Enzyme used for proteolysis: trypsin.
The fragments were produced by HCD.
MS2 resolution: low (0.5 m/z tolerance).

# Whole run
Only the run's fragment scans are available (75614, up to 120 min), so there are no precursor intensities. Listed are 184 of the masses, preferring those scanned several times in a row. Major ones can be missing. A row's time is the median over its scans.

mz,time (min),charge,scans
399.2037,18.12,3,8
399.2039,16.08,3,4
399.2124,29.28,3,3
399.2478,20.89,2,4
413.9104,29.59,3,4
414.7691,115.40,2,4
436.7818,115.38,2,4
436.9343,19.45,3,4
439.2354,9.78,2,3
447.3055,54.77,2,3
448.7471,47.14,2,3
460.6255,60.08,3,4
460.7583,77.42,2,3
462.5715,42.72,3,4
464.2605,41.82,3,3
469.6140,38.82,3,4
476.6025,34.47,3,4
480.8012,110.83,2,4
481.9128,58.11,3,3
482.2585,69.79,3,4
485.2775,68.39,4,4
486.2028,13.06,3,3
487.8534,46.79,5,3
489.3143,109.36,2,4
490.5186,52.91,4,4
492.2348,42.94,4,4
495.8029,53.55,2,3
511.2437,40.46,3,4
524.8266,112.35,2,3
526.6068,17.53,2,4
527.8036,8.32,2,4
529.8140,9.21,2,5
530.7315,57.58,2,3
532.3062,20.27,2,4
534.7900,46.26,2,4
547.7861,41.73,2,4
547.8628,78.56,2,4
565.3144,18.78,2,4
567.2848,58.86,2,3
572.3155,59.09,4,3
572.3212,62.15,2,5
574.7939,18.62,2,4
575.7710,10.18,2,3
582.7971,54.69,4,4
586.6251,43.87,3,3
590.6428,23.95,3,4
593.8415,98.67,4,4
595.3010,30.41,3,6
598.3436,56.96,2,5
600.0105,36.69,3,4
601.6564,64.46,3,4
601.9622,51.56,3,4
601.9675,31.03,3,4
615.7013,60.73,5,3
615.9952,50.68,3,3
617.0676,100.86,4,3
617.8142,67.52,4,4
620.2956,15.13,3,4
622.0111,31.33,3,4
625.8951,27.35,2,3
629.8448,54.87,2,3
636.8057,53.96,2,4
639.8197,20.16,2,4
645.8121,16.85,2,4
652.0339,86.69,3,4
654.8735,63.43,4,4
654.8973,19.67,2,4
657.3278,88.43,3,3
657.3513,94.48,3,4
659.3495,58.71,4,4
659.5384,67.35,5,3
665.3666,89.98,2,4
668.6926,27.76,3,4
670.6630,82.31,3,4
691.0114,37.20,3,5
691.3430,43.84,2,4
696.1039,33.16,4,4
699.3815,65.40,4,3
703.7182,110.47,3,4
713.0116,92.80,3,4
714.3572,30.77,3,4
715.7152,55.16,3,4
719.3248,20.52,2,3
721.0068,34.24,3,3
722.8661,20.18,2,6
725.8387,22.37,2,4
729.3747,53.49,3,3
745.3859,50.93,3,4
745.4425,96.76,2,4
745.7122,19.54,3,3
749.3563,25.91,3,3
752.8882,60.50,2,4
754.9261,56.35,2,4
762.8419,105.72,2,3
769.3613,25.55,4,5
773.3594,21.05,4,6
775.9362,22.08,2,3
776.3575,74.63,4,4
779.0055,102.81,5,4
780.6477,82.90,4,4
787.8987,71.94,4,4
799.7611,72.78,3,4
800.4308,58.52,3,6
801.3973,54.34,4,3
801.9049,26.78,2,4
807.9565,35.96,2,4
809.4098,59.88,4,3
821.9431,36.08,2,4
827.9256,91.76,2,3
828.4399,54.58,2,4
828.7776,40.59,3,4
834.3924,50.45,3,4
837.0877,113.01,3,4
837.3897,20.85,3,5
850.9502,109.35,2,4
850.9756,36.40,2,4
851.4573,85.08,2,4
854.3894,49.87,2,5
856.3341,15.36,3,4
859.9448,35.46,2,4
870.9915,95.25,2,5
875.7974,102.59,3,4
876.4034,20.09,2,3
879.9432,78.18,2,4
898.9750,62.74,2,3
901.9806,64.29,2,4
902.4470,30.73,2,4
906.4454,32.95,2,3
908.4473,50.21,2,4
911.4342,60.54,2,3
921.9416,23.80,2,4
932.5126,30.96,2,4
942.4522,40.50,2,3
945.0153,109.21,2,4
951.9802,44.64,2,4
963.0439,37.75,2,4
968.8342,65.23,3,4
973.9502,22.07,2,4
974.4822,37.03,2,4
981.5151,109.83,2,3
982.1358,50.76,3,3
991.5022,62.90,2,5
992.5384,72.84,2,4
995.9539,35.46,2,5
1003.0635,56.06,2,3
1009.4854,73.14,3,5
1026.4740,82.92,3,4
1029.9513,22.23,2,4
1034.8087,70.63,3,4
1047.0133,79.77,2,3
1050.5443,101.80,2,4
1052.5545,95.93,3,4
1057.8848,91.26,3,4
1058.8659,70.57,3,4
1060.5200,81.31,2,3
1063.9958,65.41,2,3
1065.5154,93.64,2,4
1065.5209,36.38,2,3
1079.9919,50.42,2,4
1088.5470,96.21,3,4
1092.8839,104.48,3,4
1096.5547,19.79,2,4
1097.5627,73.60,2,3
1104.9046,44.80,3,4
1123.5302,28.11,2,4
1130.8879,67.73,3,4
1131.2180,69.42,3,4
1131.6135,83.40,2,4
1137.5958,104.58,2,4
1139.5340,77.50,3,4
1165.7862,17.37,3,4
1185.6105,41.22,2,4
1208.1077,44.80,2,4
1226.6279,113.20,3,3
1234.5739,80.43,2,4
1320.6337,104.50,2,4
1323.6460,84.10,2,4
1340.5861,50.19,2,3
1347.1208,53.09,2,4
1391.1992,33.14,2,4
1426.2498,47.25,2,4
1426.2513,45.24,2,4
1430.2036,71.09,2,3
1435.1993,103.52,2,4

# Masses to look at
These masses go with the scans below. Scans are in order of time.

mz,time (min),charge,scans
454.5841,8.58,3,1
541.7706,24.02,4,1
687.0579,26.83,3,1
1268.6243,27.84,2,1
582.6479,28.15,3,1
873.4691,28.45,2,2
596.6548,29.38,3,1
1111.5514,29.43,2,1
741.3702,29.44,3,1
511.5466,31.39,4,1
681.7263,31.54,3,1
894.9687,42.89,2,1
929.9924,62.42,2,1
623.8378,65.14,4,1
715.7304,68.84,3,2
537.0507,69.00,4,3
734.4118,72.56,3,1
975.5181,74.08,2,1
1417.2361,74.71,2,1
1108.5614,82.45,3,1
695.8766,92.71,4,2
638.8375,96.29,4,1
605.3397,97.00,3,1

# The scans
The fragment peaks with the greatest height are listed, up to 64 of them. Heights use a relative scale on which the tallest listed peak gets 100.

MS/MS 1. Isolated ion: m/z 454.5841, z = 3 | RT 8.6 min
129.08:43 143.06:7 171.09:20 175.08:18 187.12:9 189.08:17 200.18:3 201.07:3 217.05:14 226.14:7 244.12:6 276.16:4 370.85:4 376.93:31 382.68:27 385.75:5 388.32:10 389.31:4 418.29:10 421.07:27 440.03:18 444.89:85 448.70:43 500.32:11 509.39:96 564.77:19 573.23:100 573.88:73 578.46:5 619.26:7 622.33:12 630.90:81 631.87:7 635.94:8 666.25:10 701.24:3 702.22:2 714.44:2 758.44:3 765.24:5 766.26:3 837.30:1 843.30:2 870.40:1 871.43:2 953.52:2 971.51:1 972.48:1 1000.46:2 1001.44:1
Best match: TDKEIRETLTR [99%]
Fragment ions: y1 (175.08), a2 (189.08), b2 (217.05), y2 (276.16), y9³⁺ (382.68), y6²⁺ (388.32), y10³⁺ (421.07), y7²⁺ (444.89), prec-H2O³⁺ (448.70), y8-H2O²⁺ (500.32), y8²⁺ (509.39), y9-NH3²⁺ or y9-H2O²⁺ (564.77), y9²⁺ (573.23), y5 (619.26), y10-NH3²⁺ or y10-H2O²⁺ (622.33), y10²⁺ (630.90), y6-NH3 (758.44)

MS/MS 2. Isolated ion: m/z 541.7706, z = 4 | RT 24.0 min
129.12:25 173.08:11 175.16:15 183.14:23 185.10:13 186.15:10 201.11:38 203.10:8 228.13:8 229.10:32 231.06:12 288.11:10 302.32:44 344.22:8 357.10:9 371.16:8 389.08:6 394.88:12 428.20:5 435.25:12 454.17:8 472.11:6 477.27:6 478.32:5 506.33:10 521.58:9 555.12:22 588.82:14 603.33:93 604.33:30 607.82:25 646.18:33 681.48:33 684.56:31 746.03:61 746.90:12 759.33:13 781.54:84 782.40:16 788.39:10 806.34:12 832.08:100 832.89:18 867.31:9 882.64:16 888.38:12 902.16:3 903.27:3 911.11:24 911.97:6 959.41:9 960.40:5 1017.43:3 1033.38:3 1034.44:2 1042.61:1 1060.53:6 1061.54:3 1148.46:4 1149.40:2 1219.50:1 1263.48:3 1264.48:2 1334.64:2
Best match: LDDGTTAESTRNN(deam)GKPALFR [90%]; LDDGTTAESTRN(deam)NGKPALFR [10%]
Fragment ions for the first candidate: y1 (175.16), a2 (201.11), b2 (229.10), y5²⁺ or b6²⁺ (302.32), b3 (344.22), y7²⁺ (394.88), y3 (435.25), y4 (506.33), y14³⁺ or b15³⁺ (521.58), y15³⁺ (555.12), y16³⁺ (588.82), y5 or b6 (603.33), y17³⁺ (607.82), y18³⁺ (646.18), y12²⁺ (681.48), y19³⁺ (684.56), y13²⁺ (746.03), y14²⁺ or b15²⁺ (781.54), y7 (788.39), y15²⁺ (832.08), y16²⁺ (882.64), y17-H2O²⁺ (902.16), y17²⁺ (911.11)

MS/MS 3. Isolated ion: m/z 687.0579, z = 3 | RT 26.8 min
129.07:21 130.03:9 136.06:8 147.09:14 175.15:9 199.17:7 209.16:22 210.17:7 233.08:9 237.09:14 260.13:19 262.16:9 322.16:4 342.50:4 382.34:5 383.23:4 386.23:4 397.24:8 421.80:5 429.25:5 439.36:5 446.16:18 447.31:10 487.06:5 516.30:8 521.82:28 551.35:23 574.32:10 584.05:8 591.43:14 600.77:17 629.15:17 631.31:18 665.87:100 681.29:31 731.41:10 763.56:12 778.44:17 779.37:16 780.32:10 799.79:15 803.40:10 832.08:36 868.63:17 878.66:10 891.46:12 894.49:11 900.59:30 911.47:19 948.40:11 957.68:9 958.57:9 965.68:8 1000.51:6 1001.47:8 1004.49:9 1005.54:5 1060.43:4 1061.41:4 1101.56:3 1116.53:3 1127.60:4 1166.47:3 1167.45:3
Best match: M(ox)RVLVVEDNALLRHHLK [98%]
Fragment ions: y1-H2O (129.07), y1 (147.09), y3²⁺ (199.17), y2 (260.13), b3-NH3 (386.23), y3 (397.24), b4 (516.30), y9²⁺ (551.35), b11²⁺ (629.15), prec-H2O³⁺ (681.29), b13²⁺ or y13-H2O²⁺ (763.56), y6 (803.40), b14²⁺ (832.08), y15²⁺ (878.66), b15-H2O²⁺ (891.46), b15²⁺ (900.59), b8 (958.57), y9 (1101.56)

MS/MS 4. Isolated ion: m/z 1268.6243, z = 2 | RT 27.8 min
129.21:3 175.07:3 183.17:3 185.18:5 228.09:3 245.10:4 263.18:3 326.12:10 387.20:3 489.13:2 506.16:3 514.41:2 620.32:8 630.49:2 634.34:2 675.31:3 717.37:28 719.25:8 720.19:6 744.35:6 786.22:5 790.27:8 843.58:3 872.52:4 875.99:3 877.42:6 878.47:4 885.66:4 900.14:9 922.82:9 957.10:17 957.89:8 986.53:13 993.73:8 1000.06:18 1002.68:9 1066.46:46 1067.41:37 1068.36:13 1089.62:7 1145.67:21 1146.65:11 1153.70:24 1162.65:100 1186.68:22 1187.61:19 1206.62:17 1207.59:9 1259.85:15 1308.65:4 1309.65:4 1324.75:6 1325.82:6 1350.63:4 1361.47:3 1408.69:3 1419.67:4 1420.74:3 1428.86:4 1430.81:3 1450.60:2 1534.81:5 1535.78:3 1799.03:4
Best match: LVPLDYGEDDKNATKGTVNTEEK [90%]
Fragment ions: y1-H2O (129.21), a2 (185.18), y3-H2O (387.20), y4-NH3 (489.13), y4 (506.16), y5 (620.32), y6 (719.25), y8 (877.42), y8 M+1 (878.47), y18²⁺ (1000.06), b9 (1002.68), b20²⁺ (1066.46), y21-H2O²⁺ (1153.70), y21²⁺ (1162.65), b22-H2O²⁺ (1186.68), prec-H2O²⁺ (1259.85), y13 (1419.67), y13 M+1 (1420.74), b13 (1430.81), y14 (1534.81), y14 M+1 (1535.78)

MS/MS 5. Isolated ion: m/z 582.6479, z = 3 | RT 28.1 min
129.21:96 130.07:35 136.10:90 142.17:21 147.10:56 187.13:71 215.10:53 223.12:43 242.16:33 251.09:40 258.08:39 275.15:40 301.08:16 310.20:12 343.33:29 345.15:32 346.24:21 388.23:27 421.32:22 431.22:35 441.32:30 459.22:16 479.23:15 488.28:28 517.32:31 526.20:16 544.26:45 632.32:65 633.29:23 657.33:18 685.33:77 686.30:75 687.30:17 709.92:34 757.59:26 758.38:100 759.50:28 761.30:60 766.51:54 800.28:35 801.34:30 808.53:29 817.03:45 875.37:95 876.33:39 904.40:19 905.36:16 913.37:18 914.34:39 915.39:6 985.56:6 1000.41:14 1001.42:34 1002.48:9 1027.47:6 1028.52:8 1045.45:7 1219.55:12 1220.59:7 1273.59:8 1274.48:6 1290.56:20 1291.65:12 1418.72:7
Best match: ITIKASSGLNEDEIQK [99%]
Fragment ions: y1 (147.10), a2 (187.13), b2 (215.10), y2 (275.15), b3-H2O (310.20), y3 (388.23), y4 (517.32), y5 (632.32), y5 M+1 (633.29), y13²⁺ (709.92), y14-H2O²⁺ (757.59), b8 (758.38), b8 M+1 (759.50), y6 (761.30), y14²⁺ (766.51), b15²⁺ (800.28), y15²⁺ (817.03), y7 (875.37), y7 M+1 (876.33), b10 (985.56), y9-H2O (1027.47), y9 (1045.45), y11 (1219.55), y11 M+1 (1220.59), y12-NH3 (1273.59), y12-NH3 M+1 (1274.48), y12 (1290.56), y12 M+1 (1291.65), y13 (1418.72)

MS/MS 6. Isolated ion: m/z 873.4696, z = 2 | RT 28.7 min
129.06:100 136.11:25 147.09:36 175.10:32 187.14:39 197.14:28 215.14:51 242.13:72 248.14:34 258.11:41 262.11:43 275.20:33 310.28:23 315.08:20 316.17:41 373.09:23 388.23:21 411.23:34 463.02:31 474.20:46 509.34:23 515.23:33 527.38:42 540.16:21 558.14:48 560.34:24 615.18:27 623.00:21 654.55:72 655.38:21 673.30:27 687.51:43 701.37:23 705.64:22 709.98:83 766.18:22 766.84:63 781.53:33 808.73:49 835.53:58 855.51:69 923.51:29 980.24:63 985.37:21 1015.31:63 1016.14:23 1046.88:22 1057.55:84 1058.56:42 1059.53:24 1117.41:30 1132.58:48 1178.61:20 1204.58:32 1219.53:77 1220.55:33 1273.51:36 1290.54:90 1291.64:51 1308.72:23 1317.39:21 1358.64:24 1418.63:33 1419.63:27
Same neutral mass as scan 5, in a different charge state. Shared peaks include that scan's b2, y1, y2, y3, y11, y12, y13 and y13²⁺.
Best match: ITIKASSGLNEDEIQK [99%]
Fragment ions: y1-H2O (129.06), y1 (147.09), a2 (187.14), b2-H2O (197.14), b2 (215.14), y2 (275.20), b3-H2O (310.28), y3 (388.23), b5-H2O (509.34), b5 (527.38), b7 (701.37), y13²⁺ (709.98), y10 (1132.58), y11 (1219.53), y11 M+1 (1220.55), y12 (1290.54), y12 M+1 (1291.64), b13 (1358.64), y13 (1418.63), y13 M+1 (1419.63)

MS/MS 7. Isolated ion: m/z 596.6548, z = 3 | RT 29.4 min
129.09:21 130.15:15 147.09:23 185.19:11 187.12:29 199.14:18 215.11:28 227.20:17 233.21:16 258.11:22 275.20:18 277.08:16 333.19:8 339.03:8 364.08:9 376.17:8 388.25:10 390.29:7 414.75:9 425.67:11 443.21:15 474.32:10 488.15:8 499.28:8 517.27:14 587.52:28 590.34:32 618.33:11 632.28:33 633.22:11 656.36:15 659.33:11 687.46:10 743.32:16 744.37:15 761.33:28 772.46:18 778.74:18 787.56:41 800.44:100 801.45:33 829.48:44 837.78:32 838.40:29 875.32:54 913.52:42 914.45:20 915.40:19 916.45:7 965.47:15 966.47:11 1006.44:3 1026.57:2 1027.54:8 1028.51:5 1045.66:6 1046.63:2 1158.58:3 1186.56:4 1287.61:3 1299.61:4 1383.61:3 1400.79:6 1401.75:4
Best match: not identified

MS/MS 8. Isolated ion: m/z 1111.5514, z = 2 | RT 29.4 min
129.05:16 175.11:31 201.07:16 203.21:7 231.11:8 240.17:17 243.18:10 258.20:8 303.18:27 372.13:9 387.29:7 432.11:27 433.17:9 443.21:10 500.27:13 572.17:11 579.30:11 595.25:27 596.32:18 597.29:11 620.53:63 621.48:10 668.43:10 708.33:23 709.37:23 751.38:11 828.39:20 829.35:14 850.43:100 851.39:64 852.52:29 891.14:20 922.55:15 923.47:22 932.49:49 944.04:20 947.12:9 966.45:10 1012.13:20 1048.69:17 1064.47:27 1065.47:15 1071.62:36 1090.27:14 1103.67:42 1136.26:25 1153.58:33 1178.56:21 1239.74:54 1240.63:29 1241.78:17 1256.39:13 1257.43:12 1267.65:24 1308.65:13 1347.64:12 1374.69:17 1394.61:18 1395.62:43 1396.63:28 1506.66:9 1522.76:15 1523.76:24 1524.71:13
Best match: AELEEKQSEQQTLLYEQR [90%]
Fragment ions: y1 (175.11), b2 (201.07), y2 (303.18), y3 (432.11), y3 M+1 (433.17), b4 (443.21), b5 (572.17), y4 (595.25), y5 (708.33), b7 (828.39), y7 (922.55), y9 (1178.56), y11 (1394.61), y12 (1522.76)

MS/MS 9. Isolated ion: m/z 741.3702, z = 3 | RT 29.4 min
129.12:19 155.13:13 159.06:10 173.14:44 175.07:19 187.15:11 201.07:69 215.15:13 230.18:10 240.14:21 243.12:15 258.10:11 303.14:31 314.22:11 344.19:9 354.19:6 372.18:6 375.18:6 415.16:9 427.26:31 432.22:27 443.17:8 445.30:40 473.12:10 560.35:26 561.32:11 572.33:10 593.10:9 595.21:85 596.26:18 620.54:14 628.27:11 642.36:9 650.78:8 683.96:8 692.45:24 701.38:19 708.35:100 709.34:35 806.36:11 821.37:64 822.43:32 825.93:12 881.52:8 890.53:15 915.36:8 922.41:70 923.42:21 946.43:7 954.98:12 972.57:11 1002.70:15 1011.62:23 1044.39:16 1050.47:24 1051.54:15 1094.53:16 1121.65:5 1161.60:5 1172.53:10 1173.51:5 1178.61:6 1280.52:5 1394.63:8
Same neutral mass as scan 8, in a different charge state and at about the same time. Recurring here: scan 8's y1, y2, y3, y4, y5, y7, y9 and y11.
Best match: AELEEKQSEQQTLLYEQR [99%]
Fragment ions: a2 (173.14), y1 (175.07), b2 (201.07), y2 (303.14), b3 (314.22), y3 (432.22), b4 (443.17), b5 (572.33), y4 (595.21), y4 M+1 (596.26), b11²⁺ (650.78), b12-H2O²⁺ (692.45), b12²⁺ (701.38), y5 (708.35), y5 M+1 (709.34), y6 (821.37), y6 M+1 (822.43), y13²⁺ (825.93), y14-H2O²⁺ (881.52), y14²⁺ (890.53), b8 (915.36), y7 (922.41), y7 M+1 (923.42), y15²⁺ (954.98), y16²⁺ (1011.62), b9 (1044.39), y8 (1050.47), y8 M+1 (1051.54), y9-NH3 (1161.60), b10 (1172.53), b10 M+1 (1173.51), y9 (1178.61), y11 (1394.63)

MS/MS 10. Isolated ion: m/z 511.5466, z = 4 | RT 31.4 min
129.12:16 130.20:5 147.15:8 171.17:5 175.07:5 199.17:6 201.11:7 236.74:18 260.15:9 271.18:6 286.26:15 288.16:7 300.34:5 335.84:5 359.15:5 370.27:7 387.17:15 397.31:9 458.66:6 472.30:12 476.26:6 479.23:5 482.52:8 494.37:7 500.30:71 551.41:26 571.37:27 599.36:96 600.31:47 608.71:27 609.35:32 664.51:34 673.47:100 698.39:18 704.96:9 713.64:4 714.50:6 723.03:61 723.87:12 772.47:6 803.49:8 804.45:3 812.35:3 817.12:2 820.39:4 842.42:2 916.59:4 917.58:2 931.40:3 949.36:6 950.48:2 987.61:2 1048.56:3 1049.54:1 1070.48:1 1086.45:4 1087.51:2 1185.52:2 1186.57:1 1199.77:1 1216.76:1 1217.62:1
Relative to scan 3, the neutral mass is about 15.99 Da lighter. Recurring here: that scan's y1, y2, y3, y3²⁺, y6 and y9²⁺. Shifted by that mass: scan 3's b4 to 500.30.
Best match: MRVLVVEDNALLRHHLK [99%]
Fragment ions: y1-H2O (129.12), y1 (147.15), y3²⁺ (199.17), y2 (260.15), b2-NH3 (271.18), b2 (288.16), b5²⁺ (300.34), a3 (359.15), b3-NH3 (370.27), b3 (387.17), y3 (397.31), y8²⁺ (494.37), b4 (500.30), y9²⁺ (551.41), a5 (571.37), b5 (599.36), b5 M+1 (600.31), y10²⁺ (608.71), y11-H2O²⁺ (664.51), y11²⁺ (673.47), b6 (698.39), y12²⁺ (723.03), y13²⁺ (772.47), y6 (803.49), y6 M+1 (804.45), y7 (916.59), y7 M+1 (917.58), y8 (987.61), y10 (1216.76)

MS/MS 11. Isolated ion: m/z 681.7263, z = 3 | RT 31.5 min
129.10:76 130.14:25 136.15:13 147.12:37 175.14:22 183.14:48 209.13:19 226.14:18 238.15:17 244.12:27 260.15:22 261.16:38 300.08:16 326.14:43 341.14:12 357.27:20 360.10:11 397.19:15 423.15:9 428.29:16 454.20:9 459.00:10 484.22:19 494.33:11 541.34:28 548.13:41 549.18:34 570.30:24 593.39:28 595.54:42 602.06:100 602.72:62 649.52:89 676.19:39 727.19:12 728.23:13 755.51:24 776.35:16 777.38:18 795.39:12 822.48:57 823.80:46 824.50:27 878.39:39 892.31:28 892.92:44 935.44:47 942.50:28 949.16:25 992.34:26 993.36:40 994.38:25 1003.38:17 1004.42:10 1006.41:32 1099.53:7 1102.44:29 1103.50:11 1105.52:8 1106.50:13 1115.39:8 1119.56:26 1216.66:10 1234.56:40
The same neutral mass as scan 10, at another charge and at about the same time. Recurring here: that scan's y1, y3, y8²⁺ and y10.
Best match: MRVLVVEDNALLRHHLK [98%]
Fragment ions: y1-H2O (129.10), y1 (147.12), y2 or a2 (260.15), y3 (397.19), y7²⁺ (459.00), y8²⁺ (494.33), b15³⁺ (595.54), b13²⁺ (755.51), b14²⁺ (823.80), y15²⁺ (878.39), b15²⁺ (892.92), b8 (942.50), b16²⁺ (949.16), a10 (1099.53), y10 (1216.66)

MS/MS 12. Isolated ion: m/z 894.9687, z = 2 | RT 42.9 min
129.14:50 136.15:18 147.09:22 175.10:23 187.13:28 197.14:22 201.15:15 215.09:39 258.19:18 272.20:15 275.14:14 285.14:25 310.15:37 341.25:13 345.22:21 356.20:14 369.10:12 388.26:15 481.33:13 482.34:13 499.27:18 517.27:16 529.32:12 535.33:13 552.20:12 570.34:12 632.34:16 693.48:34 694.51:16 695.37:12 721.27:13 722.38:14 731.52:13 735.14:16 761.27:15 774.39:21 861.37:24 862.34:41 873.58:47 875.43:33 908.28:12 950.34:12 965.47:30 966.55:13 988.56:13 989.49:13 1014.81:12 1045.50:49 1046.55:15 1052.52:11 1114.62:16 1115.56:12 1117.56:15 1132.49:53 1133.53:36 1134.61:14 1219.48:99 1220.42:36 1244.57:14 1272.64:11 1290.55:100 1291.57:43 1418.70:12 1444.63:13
Relative to scan 6, this peptide measures about 43.00 Da heavier. Shared peaks include scan 6's b2, y1, y2, y3, y10, y11 and y12. Shifted by that mass, divided by the ion's charge: scan 6's b5 to 570.34, y13²⁺ to 731.52.
Best match: ITIK(carb)ASSGLNEDEIQK [90%]
Fragment ions: y1-H2O (129.14), y1 (147.09), a2 (187.13), b2-H2O (197.14), b2 (215.09), y2-NH3 (258.19), y2 (275.14), b3-H2O (310.15), y3 (388.26), b4-H2O (481.33), b4-NH3 (482.34), b4 (499.27), y4 (517.27), b5 (570.34), y5 (632.34), y13²⁺ (731.52), y6 (761.27), y7 (875.43), y8 (988.56), y9 (1045.50), y9 M+1 (1046.55), y10 (1132.49), y10 M+1 (1133.53), y11 (1219.48), y11 M+1 (1220.42), a12 (1244.57), b12 (1272.64), y12 (1290.55), y12 M+1 (1291.57), y13-NH3 (1444.63)

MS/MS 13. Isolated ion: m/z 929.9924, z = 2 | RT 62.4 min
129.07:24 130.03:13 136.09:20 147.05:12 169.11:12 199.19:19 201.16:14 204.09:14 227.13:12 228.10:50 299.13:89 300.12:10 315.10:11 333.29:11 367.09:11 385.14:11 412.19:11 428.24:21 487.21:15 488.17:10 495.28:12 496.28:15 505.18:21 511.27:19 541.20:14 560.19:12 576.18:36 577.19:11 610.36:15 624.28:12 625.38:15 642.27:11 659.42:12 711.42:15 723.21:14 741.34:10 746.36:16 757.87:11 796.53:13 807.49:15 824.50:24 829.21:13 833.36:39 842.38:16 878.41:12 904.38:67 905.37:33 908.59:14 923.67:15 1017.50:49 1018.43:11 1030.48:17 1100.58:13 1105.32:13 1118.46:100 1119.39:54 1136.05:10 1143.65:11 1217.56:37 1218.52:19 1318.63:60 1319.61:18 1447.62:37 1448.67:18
Best match: INALETVTIASK(ac)AGDEGK [90%]
Fragment ions: y1-H2O (129.07), y1 (147.05), y2 (204.09), b2 (228.10), b3 (299.13), y3-H2O (315.10), b4 (412.19), y5-H2O (487.21), y5 (505.18), b5 (541.20), y6 (576.18), y6 M+1 (577.19), b6-H2O (624.28), b6-NH3 (625.38), b6 (642.27), b7 (741.34), y7 (746.36), b8-H2O (824.50), y8 (833.36), b8 (842.38), y9 (904.38), y9 M+1 (905.37), y10 (1017.50), y10 M+1 (1018.43), y11 (1118.46), y11 M+1 (1119.39), y12 (1217.56), y12 M+1 (1218.52), y13 (1318.63), y13 M+1 (1319.61), y14 (1447.62), y14 M+1 (1448.67)

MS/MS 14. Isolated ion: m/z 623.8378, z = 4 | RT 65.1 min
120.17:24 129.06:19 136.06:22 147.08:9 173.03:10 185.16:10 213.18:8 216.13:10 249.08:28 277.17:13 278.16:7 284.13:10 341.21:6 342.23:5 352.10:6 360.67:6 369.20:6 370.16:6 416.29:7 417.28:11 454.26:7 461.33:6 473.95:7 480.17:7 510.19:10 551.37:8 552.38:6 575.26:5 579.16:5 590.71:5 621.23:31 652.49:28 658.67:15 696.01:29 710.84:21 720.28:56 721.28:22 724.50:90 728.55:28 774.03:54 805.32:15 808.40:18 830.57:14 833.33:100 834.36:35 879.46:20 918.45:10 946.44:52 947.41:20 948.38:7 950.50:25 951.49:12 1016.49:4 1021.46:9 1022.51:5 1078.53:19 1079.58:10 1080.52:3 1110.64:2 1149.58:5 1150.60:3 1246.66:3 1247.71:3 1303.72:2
Best match: RDAYDVLIVGSGPAGAAAAIYSARK [99%]
Fragment ions: a1 or y1-H2O (129.06), Y immonium (136.06), y1 (147.08), b6²⁺ (360.67), y6²⁺ (369.20), b7²⁺ (417.28), y4 (461.33), b8²⁺ (473.95), y12²⁺ (575.26), b5 (621.23), y14²⁺ (652.49), y15²⁺ (696.01), b6 (720.28), b6 M+1 (721.28), y16²⁺ (724.50), y17²⁺ (774.03), y7 (808.40), y18²⁺ (830.57), b7 (833.33), b7 M+1 (834.36), y8 (879.46), a8 (918.45), b8 (946.44), b8 M+1 (947.41), y9 (950.50), y9 M+1 (951.49), b21²⁺ (1016.49), y10 (1021.46), y10 M+1 (1022.51), y11 (1078.53), y11 M+1 (1079.58), y12 (1149.58), y12 M+1 (1150.60), y14 (1303.72)

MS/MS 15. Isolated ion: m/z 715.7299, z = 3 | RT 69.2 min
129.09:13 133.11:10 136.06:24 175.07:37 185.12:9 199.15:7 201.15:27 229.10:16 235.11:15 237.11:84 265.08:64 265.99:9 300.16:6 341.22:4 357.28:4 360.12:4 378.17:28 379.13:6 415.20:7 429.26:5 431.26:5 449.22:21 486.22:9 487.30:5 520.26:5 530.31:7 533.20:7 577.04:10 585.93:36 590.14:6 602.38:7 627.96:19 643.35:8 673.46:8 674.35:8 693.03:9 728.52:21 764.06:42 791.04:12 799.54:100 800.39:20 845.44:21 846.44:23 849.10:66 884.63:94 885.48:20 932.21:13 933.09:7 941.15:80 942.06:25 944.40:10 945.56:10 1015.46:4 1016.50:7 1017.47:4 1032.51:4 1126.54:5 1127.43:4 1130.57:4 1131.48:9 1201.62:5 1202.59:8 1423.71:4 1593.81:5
Best match: TYLAVAAAVDALERQEIRR [99%]
Fragment ions: b2²⁺ (133.11), Y immonium (136.06), y1 (175.07), a2 (237.11), b2 (265.08), b3-H2O (360.12), b3 (378.17), b3 M+1 (379.13), b4 (449.22), y12³⁺ (486.22), a5 (520.26), b5-H2O (530.31), y9-H2O²⁺ (577.04), y9²⁺ (585.93), y16³⁺ (590.14), y17³⁺ (627.96), y10²⁺ (643.35), y11²⁺ (693.03), y12²⁺ (728.52), y13²⁺ (764.06), y14²⁺ (799.54), y15²⁺ (849.10), y16²⁺ (884.63), y17-H2O²⁺ (932.21), y17²⁺ (941.15)

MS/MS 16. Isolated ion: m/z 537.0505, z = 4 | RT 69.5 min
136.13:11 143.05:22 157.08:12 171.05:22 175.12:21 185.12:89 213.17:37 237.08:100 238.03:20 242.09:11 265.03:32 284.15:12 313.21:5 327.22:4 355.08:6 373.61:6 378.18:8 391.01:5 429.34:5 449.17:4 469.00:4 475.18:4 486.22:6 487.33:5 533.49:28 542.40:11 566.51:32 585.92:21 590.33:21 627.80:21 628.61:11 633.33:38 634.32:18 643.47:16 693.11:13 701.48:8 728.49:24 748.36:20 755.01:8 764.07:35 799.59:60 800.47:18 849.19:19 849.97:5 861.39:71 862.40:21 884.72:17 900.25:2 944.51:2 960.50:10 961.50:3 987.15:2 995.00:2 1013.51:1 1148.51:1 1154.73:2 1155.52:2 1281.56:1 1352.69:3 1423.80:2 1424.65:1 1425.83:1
Same neutral mass as scan 15, in a different charge state and at about the same time. The peaks in common include that scan's y12²⁺, y12³⁺, y13²⁺, y14²⁺, y15²⁺, y16²⁺, y16³⁺ and y17³⁺.
Best match: TYLAVAAAVDALERQEIRR [99%]
Fragment ions: Y immonium (136.13), y1-H2O (157.08), y1 (175.12), a2 (237.08), b2 (265.03), y2-H2O (313.21), b3 (378.18), y9³⁺ (391.01), b4 (449.17), y12³⁺ (486.22), y14³⁺ (533.49), y15³⁺ (566.51), y9²⁺ (585.92), y16³⁺ (590.33), y17³⁺ (627.80), y10²⁺ (643.47), y11²⁺ (693.11), y5 (701.48), y12²⁺ (728.49), y13-H2O²⁺ (755.01), y13²⁺ (764.07), y14²⁺ (799.59), y15²⁺ (849.19), y16²⁺ (884.72)

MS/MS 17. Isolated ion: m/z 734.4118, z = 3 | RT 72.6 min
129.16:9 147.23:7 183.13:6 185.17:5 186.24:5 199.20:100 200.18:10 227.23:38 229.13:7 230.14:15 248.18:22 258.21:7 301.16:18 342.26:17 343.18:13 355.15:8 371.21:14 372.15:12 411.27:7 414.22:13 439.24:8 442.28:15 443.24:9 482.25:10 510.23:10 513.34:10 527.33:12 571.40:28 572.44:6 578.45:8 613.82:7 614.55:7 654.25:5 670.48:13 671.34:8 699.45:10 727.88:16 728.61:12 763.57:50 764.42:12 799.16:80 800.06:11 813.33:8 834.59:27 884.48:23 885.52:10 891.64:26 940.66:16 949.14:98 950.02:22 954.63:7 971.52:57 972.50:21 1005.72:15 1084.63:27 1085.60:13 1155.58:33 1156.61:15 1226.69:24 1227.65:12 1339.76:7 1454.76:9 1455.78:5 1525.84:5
Best match: unknown

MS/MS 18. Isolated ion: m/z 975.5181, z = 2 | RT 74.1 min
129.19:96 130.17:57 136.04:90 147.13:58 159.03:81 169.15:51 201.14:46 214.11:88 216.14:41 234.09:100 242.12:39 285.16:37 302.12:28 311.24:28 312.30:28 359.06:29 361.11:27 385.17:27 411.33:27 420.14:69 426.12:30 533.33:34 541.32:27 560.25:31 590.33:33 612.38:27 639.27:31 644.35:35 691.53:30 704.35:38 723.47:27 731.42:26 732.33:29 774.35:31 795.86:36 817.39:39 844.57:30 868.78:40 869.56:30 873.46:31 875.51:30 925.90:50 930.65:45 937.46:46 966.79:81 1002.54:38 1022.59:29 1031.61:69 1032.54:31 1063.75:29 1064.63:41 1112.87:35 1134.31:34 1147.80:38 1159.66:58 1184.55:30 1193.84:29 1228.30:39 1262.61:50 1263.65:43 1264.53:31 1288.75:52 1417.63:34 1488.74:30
Best match: VNFTAEEKTLINGLWSK [99%]
Fragment ions: y1-H2O (129.19), y1 (147.13), W immonium (159.03), b2 (214.11), y2 (234.09), b3 (361.11), y3 (420.14), y4 (533.33), y5 (590.33), y6 (704.35), b7-NH3 (774.35), y7 (817.39), y16²⁺ (925.90), y8 (930.65), prec-H2O²⁺ (966.79), y9 (1031.61), y9 M+1 (1032.54), y10 (1159.66), y11 (1288.75), y12 or b13 (1417.63), y13 (1488.74)

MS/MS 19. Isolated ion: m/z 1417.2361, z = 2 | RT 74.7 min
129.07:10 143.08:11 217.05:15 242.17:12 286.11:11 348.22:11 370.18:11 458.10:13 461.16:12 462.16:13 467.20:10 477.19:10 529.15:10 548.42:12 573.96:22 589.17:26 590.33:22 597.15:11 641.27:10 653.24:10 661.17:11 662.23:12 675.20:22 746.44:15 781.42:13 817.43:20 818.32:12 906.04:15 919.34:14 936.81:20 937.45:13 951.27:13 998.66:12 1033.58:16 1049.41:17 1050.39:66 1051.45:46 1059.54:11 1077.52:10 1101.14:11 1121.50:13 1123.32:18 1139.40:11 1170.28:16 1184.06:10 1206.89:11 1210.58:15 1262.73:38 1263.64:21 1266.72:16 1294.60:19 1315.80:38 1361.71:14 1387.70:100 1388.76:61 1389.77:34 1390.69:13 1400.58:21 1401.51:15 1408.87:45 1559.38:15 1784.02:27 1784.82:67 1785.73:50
Best match: MSELQYGKIPELEKQLEAATQLEGK [99%]
Fragment ions: y1-H2O (129.07), b3 (348.22), b4 (461.16), b5 (589.17), y6 (675.20), y7 (746.44), a7 (781.42), y8 (817.43), y8 M+1 (818.32), b8-H2O (919.34), b8 (937.45), b9-NH3 (1033.58), b9 (1050.39), b9 M+1 (1051.45), y10 (1059.54), y20²⁺ (1123.32), y12 (1315.80), a12 (1361.71), y16 (1784.02)

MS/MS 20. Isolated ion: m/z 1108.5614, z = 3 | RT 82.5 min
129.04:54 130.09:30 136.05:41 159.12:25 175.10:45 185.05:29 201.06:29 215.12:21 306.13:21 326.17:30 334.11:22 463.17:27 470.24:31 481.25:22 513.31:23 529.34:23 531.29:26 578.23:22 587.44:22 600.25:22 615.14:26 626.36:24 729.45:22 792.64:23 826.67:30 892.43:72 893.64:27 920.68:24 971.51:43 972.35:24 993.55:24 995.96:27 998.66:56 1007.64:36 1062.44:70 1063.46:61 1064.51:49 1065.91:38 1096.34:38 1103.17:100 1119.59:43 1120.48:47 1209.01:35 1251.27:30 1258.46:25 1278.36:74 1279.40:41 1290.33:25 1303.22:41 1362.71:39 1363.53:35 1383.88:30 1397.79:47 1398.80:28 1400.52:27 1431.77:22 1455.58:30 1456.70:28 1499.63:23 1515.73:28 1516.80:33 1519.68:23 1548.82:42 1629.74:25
Best match: KVADDAPLMERVEYMLQSQINPQLAGHGGR [90%]
Fragment ions: Y immonium (136.05), y1 (175.10), y2-NH3 (215.12), y7²⁺ (334.11), b5 (529.34), b6 (600.25), y9 (892.43), b17²⁺ (995.96), y29³⁺ (1065.91), b19²⁺ (1103.17), y11 (1119.59), y24²⁺ (1362.71), y26²⁺ (1455.58), y28²⁺ (1548.82)

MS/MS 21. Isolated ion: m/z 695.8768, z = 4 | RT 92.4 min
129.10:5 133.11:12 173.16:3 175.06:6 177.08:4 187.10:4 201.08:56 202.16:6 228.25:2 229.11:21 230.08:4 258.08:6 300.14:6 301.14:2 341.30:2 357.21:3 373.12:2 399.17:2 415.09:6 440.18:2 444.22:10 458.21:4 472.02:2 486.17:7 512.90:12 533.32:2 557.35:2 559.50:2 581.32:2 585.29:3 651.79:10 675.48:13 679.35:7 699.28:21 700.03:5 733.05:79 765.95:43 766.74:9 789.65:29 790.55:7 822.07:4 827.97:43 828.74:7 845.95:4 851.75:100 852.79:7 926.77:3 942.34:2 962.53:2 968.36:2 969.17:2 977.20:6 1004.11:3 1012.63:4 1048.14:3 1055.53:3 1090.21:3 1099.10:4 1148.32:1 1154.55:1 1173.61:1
Best match: ERDLSLNVQLKDN(deam)IAQLNQEIAVR [35%]; ERDLSLNVQLKDNIAQ(deam)LNQEIAVR [25%]; ERDLSLNVQLKDNIAQLNQ(deam)EIAVR [10%]; ERDLSLNVQLKDNIAQLN(deam)QEIAVR [5%]
Fragment ions for the first candidate: y3²⁺ (173.16), y1 (175.06), b3²⁺ (201.08), a3 (373.12), y4-H2O (440.18), y4 (458.21), y17³⁺ or b17³⁺ (651.79), b9 (1055.53)

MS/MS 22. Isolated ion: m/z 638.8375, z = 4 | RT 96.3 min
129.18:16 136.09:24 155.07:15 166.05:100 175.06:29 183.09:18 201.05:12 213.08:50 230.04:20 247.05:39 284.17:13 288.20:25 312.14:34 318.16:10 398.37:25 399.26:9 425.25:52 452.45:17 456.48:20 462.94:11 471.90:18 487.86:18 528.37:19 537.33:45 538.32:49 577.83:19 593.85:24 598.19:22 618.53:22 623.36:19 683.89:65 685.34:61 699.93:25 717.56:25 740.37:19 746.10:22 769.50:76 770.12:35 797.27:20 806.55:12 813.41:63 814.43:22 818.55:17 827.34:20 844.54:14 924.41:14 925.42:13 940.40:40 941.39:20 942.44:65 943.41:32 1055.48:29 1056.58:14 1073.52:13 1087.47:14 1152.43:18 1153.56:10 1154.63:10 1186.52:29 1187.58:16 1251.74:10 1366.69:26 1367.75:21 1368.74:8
Best match: VM(ox)AEN(deam)GRLNALPDVLEQFIHLR [85%]; VM(ox)AENGRLN(deam)ALPDVLEQFIHLR [10%]
Fragment ions for the first candidate: y1 (175.06), y3²⁺ (213.08), b2 (247.05), y2 (288.20), b3 (318.16), y3 (425.25), y11³⁺ (456.48), y7²⁺ (471.90), y8²⁺ or b10-H2O²⁺ (528.37), b10²⁺ (537.33), y4 (538.32), y9²⁺ (577.83), b11²⁺ (593.85), y11²⁺ (683.89), y5 (685.34), b13²⁺ (699.93), y12²⁺ or b14-H2O²⁺ (740.37), y20³⁺ (769.50), y6 (813.41), y6 M+1 (814.43), y21³⁺ (818.55), y7-H2O (924.41), y7 (942.44), y7 M+1 (943.41), y8 or b10-H2O (1055.48), b10 (1073.52), y9 (1154.63), b11 (1186.52), b11 M+1 (1187.58), y11 (1366.69), y11 M+1 (1367.75)

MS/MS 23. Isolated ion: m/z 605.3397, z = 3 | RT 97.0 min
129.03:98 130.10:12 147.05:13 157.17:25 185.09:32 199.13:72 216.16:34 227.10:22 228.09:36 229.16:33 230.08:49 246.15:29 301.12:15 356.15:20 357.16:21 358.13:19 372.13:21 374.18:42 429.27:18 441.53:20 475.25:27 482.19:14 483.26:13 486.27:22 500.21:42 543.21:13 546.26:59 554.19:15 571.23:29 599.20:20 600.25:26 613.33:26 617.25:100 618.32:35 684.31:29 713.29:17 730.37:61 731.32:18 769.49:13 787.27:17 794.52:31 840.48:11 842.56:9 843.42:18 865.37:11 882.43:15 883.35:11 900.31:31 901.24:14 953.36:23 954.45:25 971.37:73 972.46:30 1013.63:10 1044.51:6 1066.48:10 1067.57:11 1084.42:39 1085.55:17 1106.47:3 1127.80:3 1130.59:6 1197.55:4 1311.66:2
Best match: SQGLNALSEAIIAATKQV [98%]
Fragment ions: b2 (216.16), y2-H2O (228.09), y2 (246.15), y3-H2O (356.15), y3-NH3 (357.16), y3 (374.18), y4 (475.25), b5-H2O (482.19), b10²⁺ (486.27), b5 (500.21), a6 or b11²⁺ (543.21), y5 (546.26), b6-NH3 (554.19), b6 (571.23), y6-NH3 (600.25), y12-H2O²⁺ (613.33), y6 (617.25), y6 M+1 (618.32), b7 (684.31), y7-NH3 (713.29), y7 (730.37), y7 M+1 (731.32), y8 (843.42), b9 (900.31), b9 M+1 (901.24), b10-H2O (953.36), b10-NH3 (954.45), b10 (971.37), b10 M+1 (972.46), b11-H2O (1066.48), b11 (1084.42), b11 M+1 (1085.55), y11 (1130.59), b12 (1197.55), a14 (1311.66)

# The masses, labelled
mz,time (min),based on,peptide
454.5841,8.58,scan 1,TDKEIRETLTR
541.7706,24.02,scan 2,LDDGTTAESTRNN(deam)GKPALFR (site uncertain)
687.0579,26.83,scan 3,M(ox)RVLVVEDNALLRHHLK
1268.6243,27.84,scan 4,LVPLDYGEDDKNATKGTVNTEEK
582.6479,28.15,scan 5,ITIKASSGLNEDEIQK
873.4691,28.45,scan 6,ITIKASSGLNEDEIQK
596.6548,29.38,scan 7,unknown
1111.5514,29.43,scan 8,AELEEKQSEQQTLLYEQR
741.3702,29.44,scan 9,AELEEKQSEQQTLLYEQR
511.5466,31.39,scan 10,MRVLVVEDNALLRHHLK
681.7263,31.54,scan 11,MRVLVVEDNALLRHHLK
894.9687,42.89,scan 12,ITIK(carb)ASSGLNEDEIQK
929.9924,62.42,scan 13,INALETVTIASK(ac)AGDEGK
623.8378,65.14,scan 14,RDAYDVLIVGSGPAGAAAAIYSARK
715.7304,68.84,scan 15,TYLAVAAAVDALERQEIRR
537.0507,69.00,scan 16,TYLAVAAAVDALERQEIRR
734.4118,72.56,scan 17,unknown
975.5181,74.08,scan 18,VNFTAEEKTLINGLWSK
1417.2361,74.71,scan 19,MSELQYGKIPELEKQLEAATQLEGK
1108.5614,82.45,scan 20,KVADDAPLMERVEYMLQSQINPQLAGHGGR
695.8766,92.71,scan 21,ERDLSLNVQLKDN(deam)IAQLNQEIAVR (only a guess)
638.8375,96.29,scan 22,VM(ox)AEN(deam)GRLNALPDVLEQFIHLR (site uncertain)
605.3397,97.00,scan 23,SQGLNALSEAIIAATKQV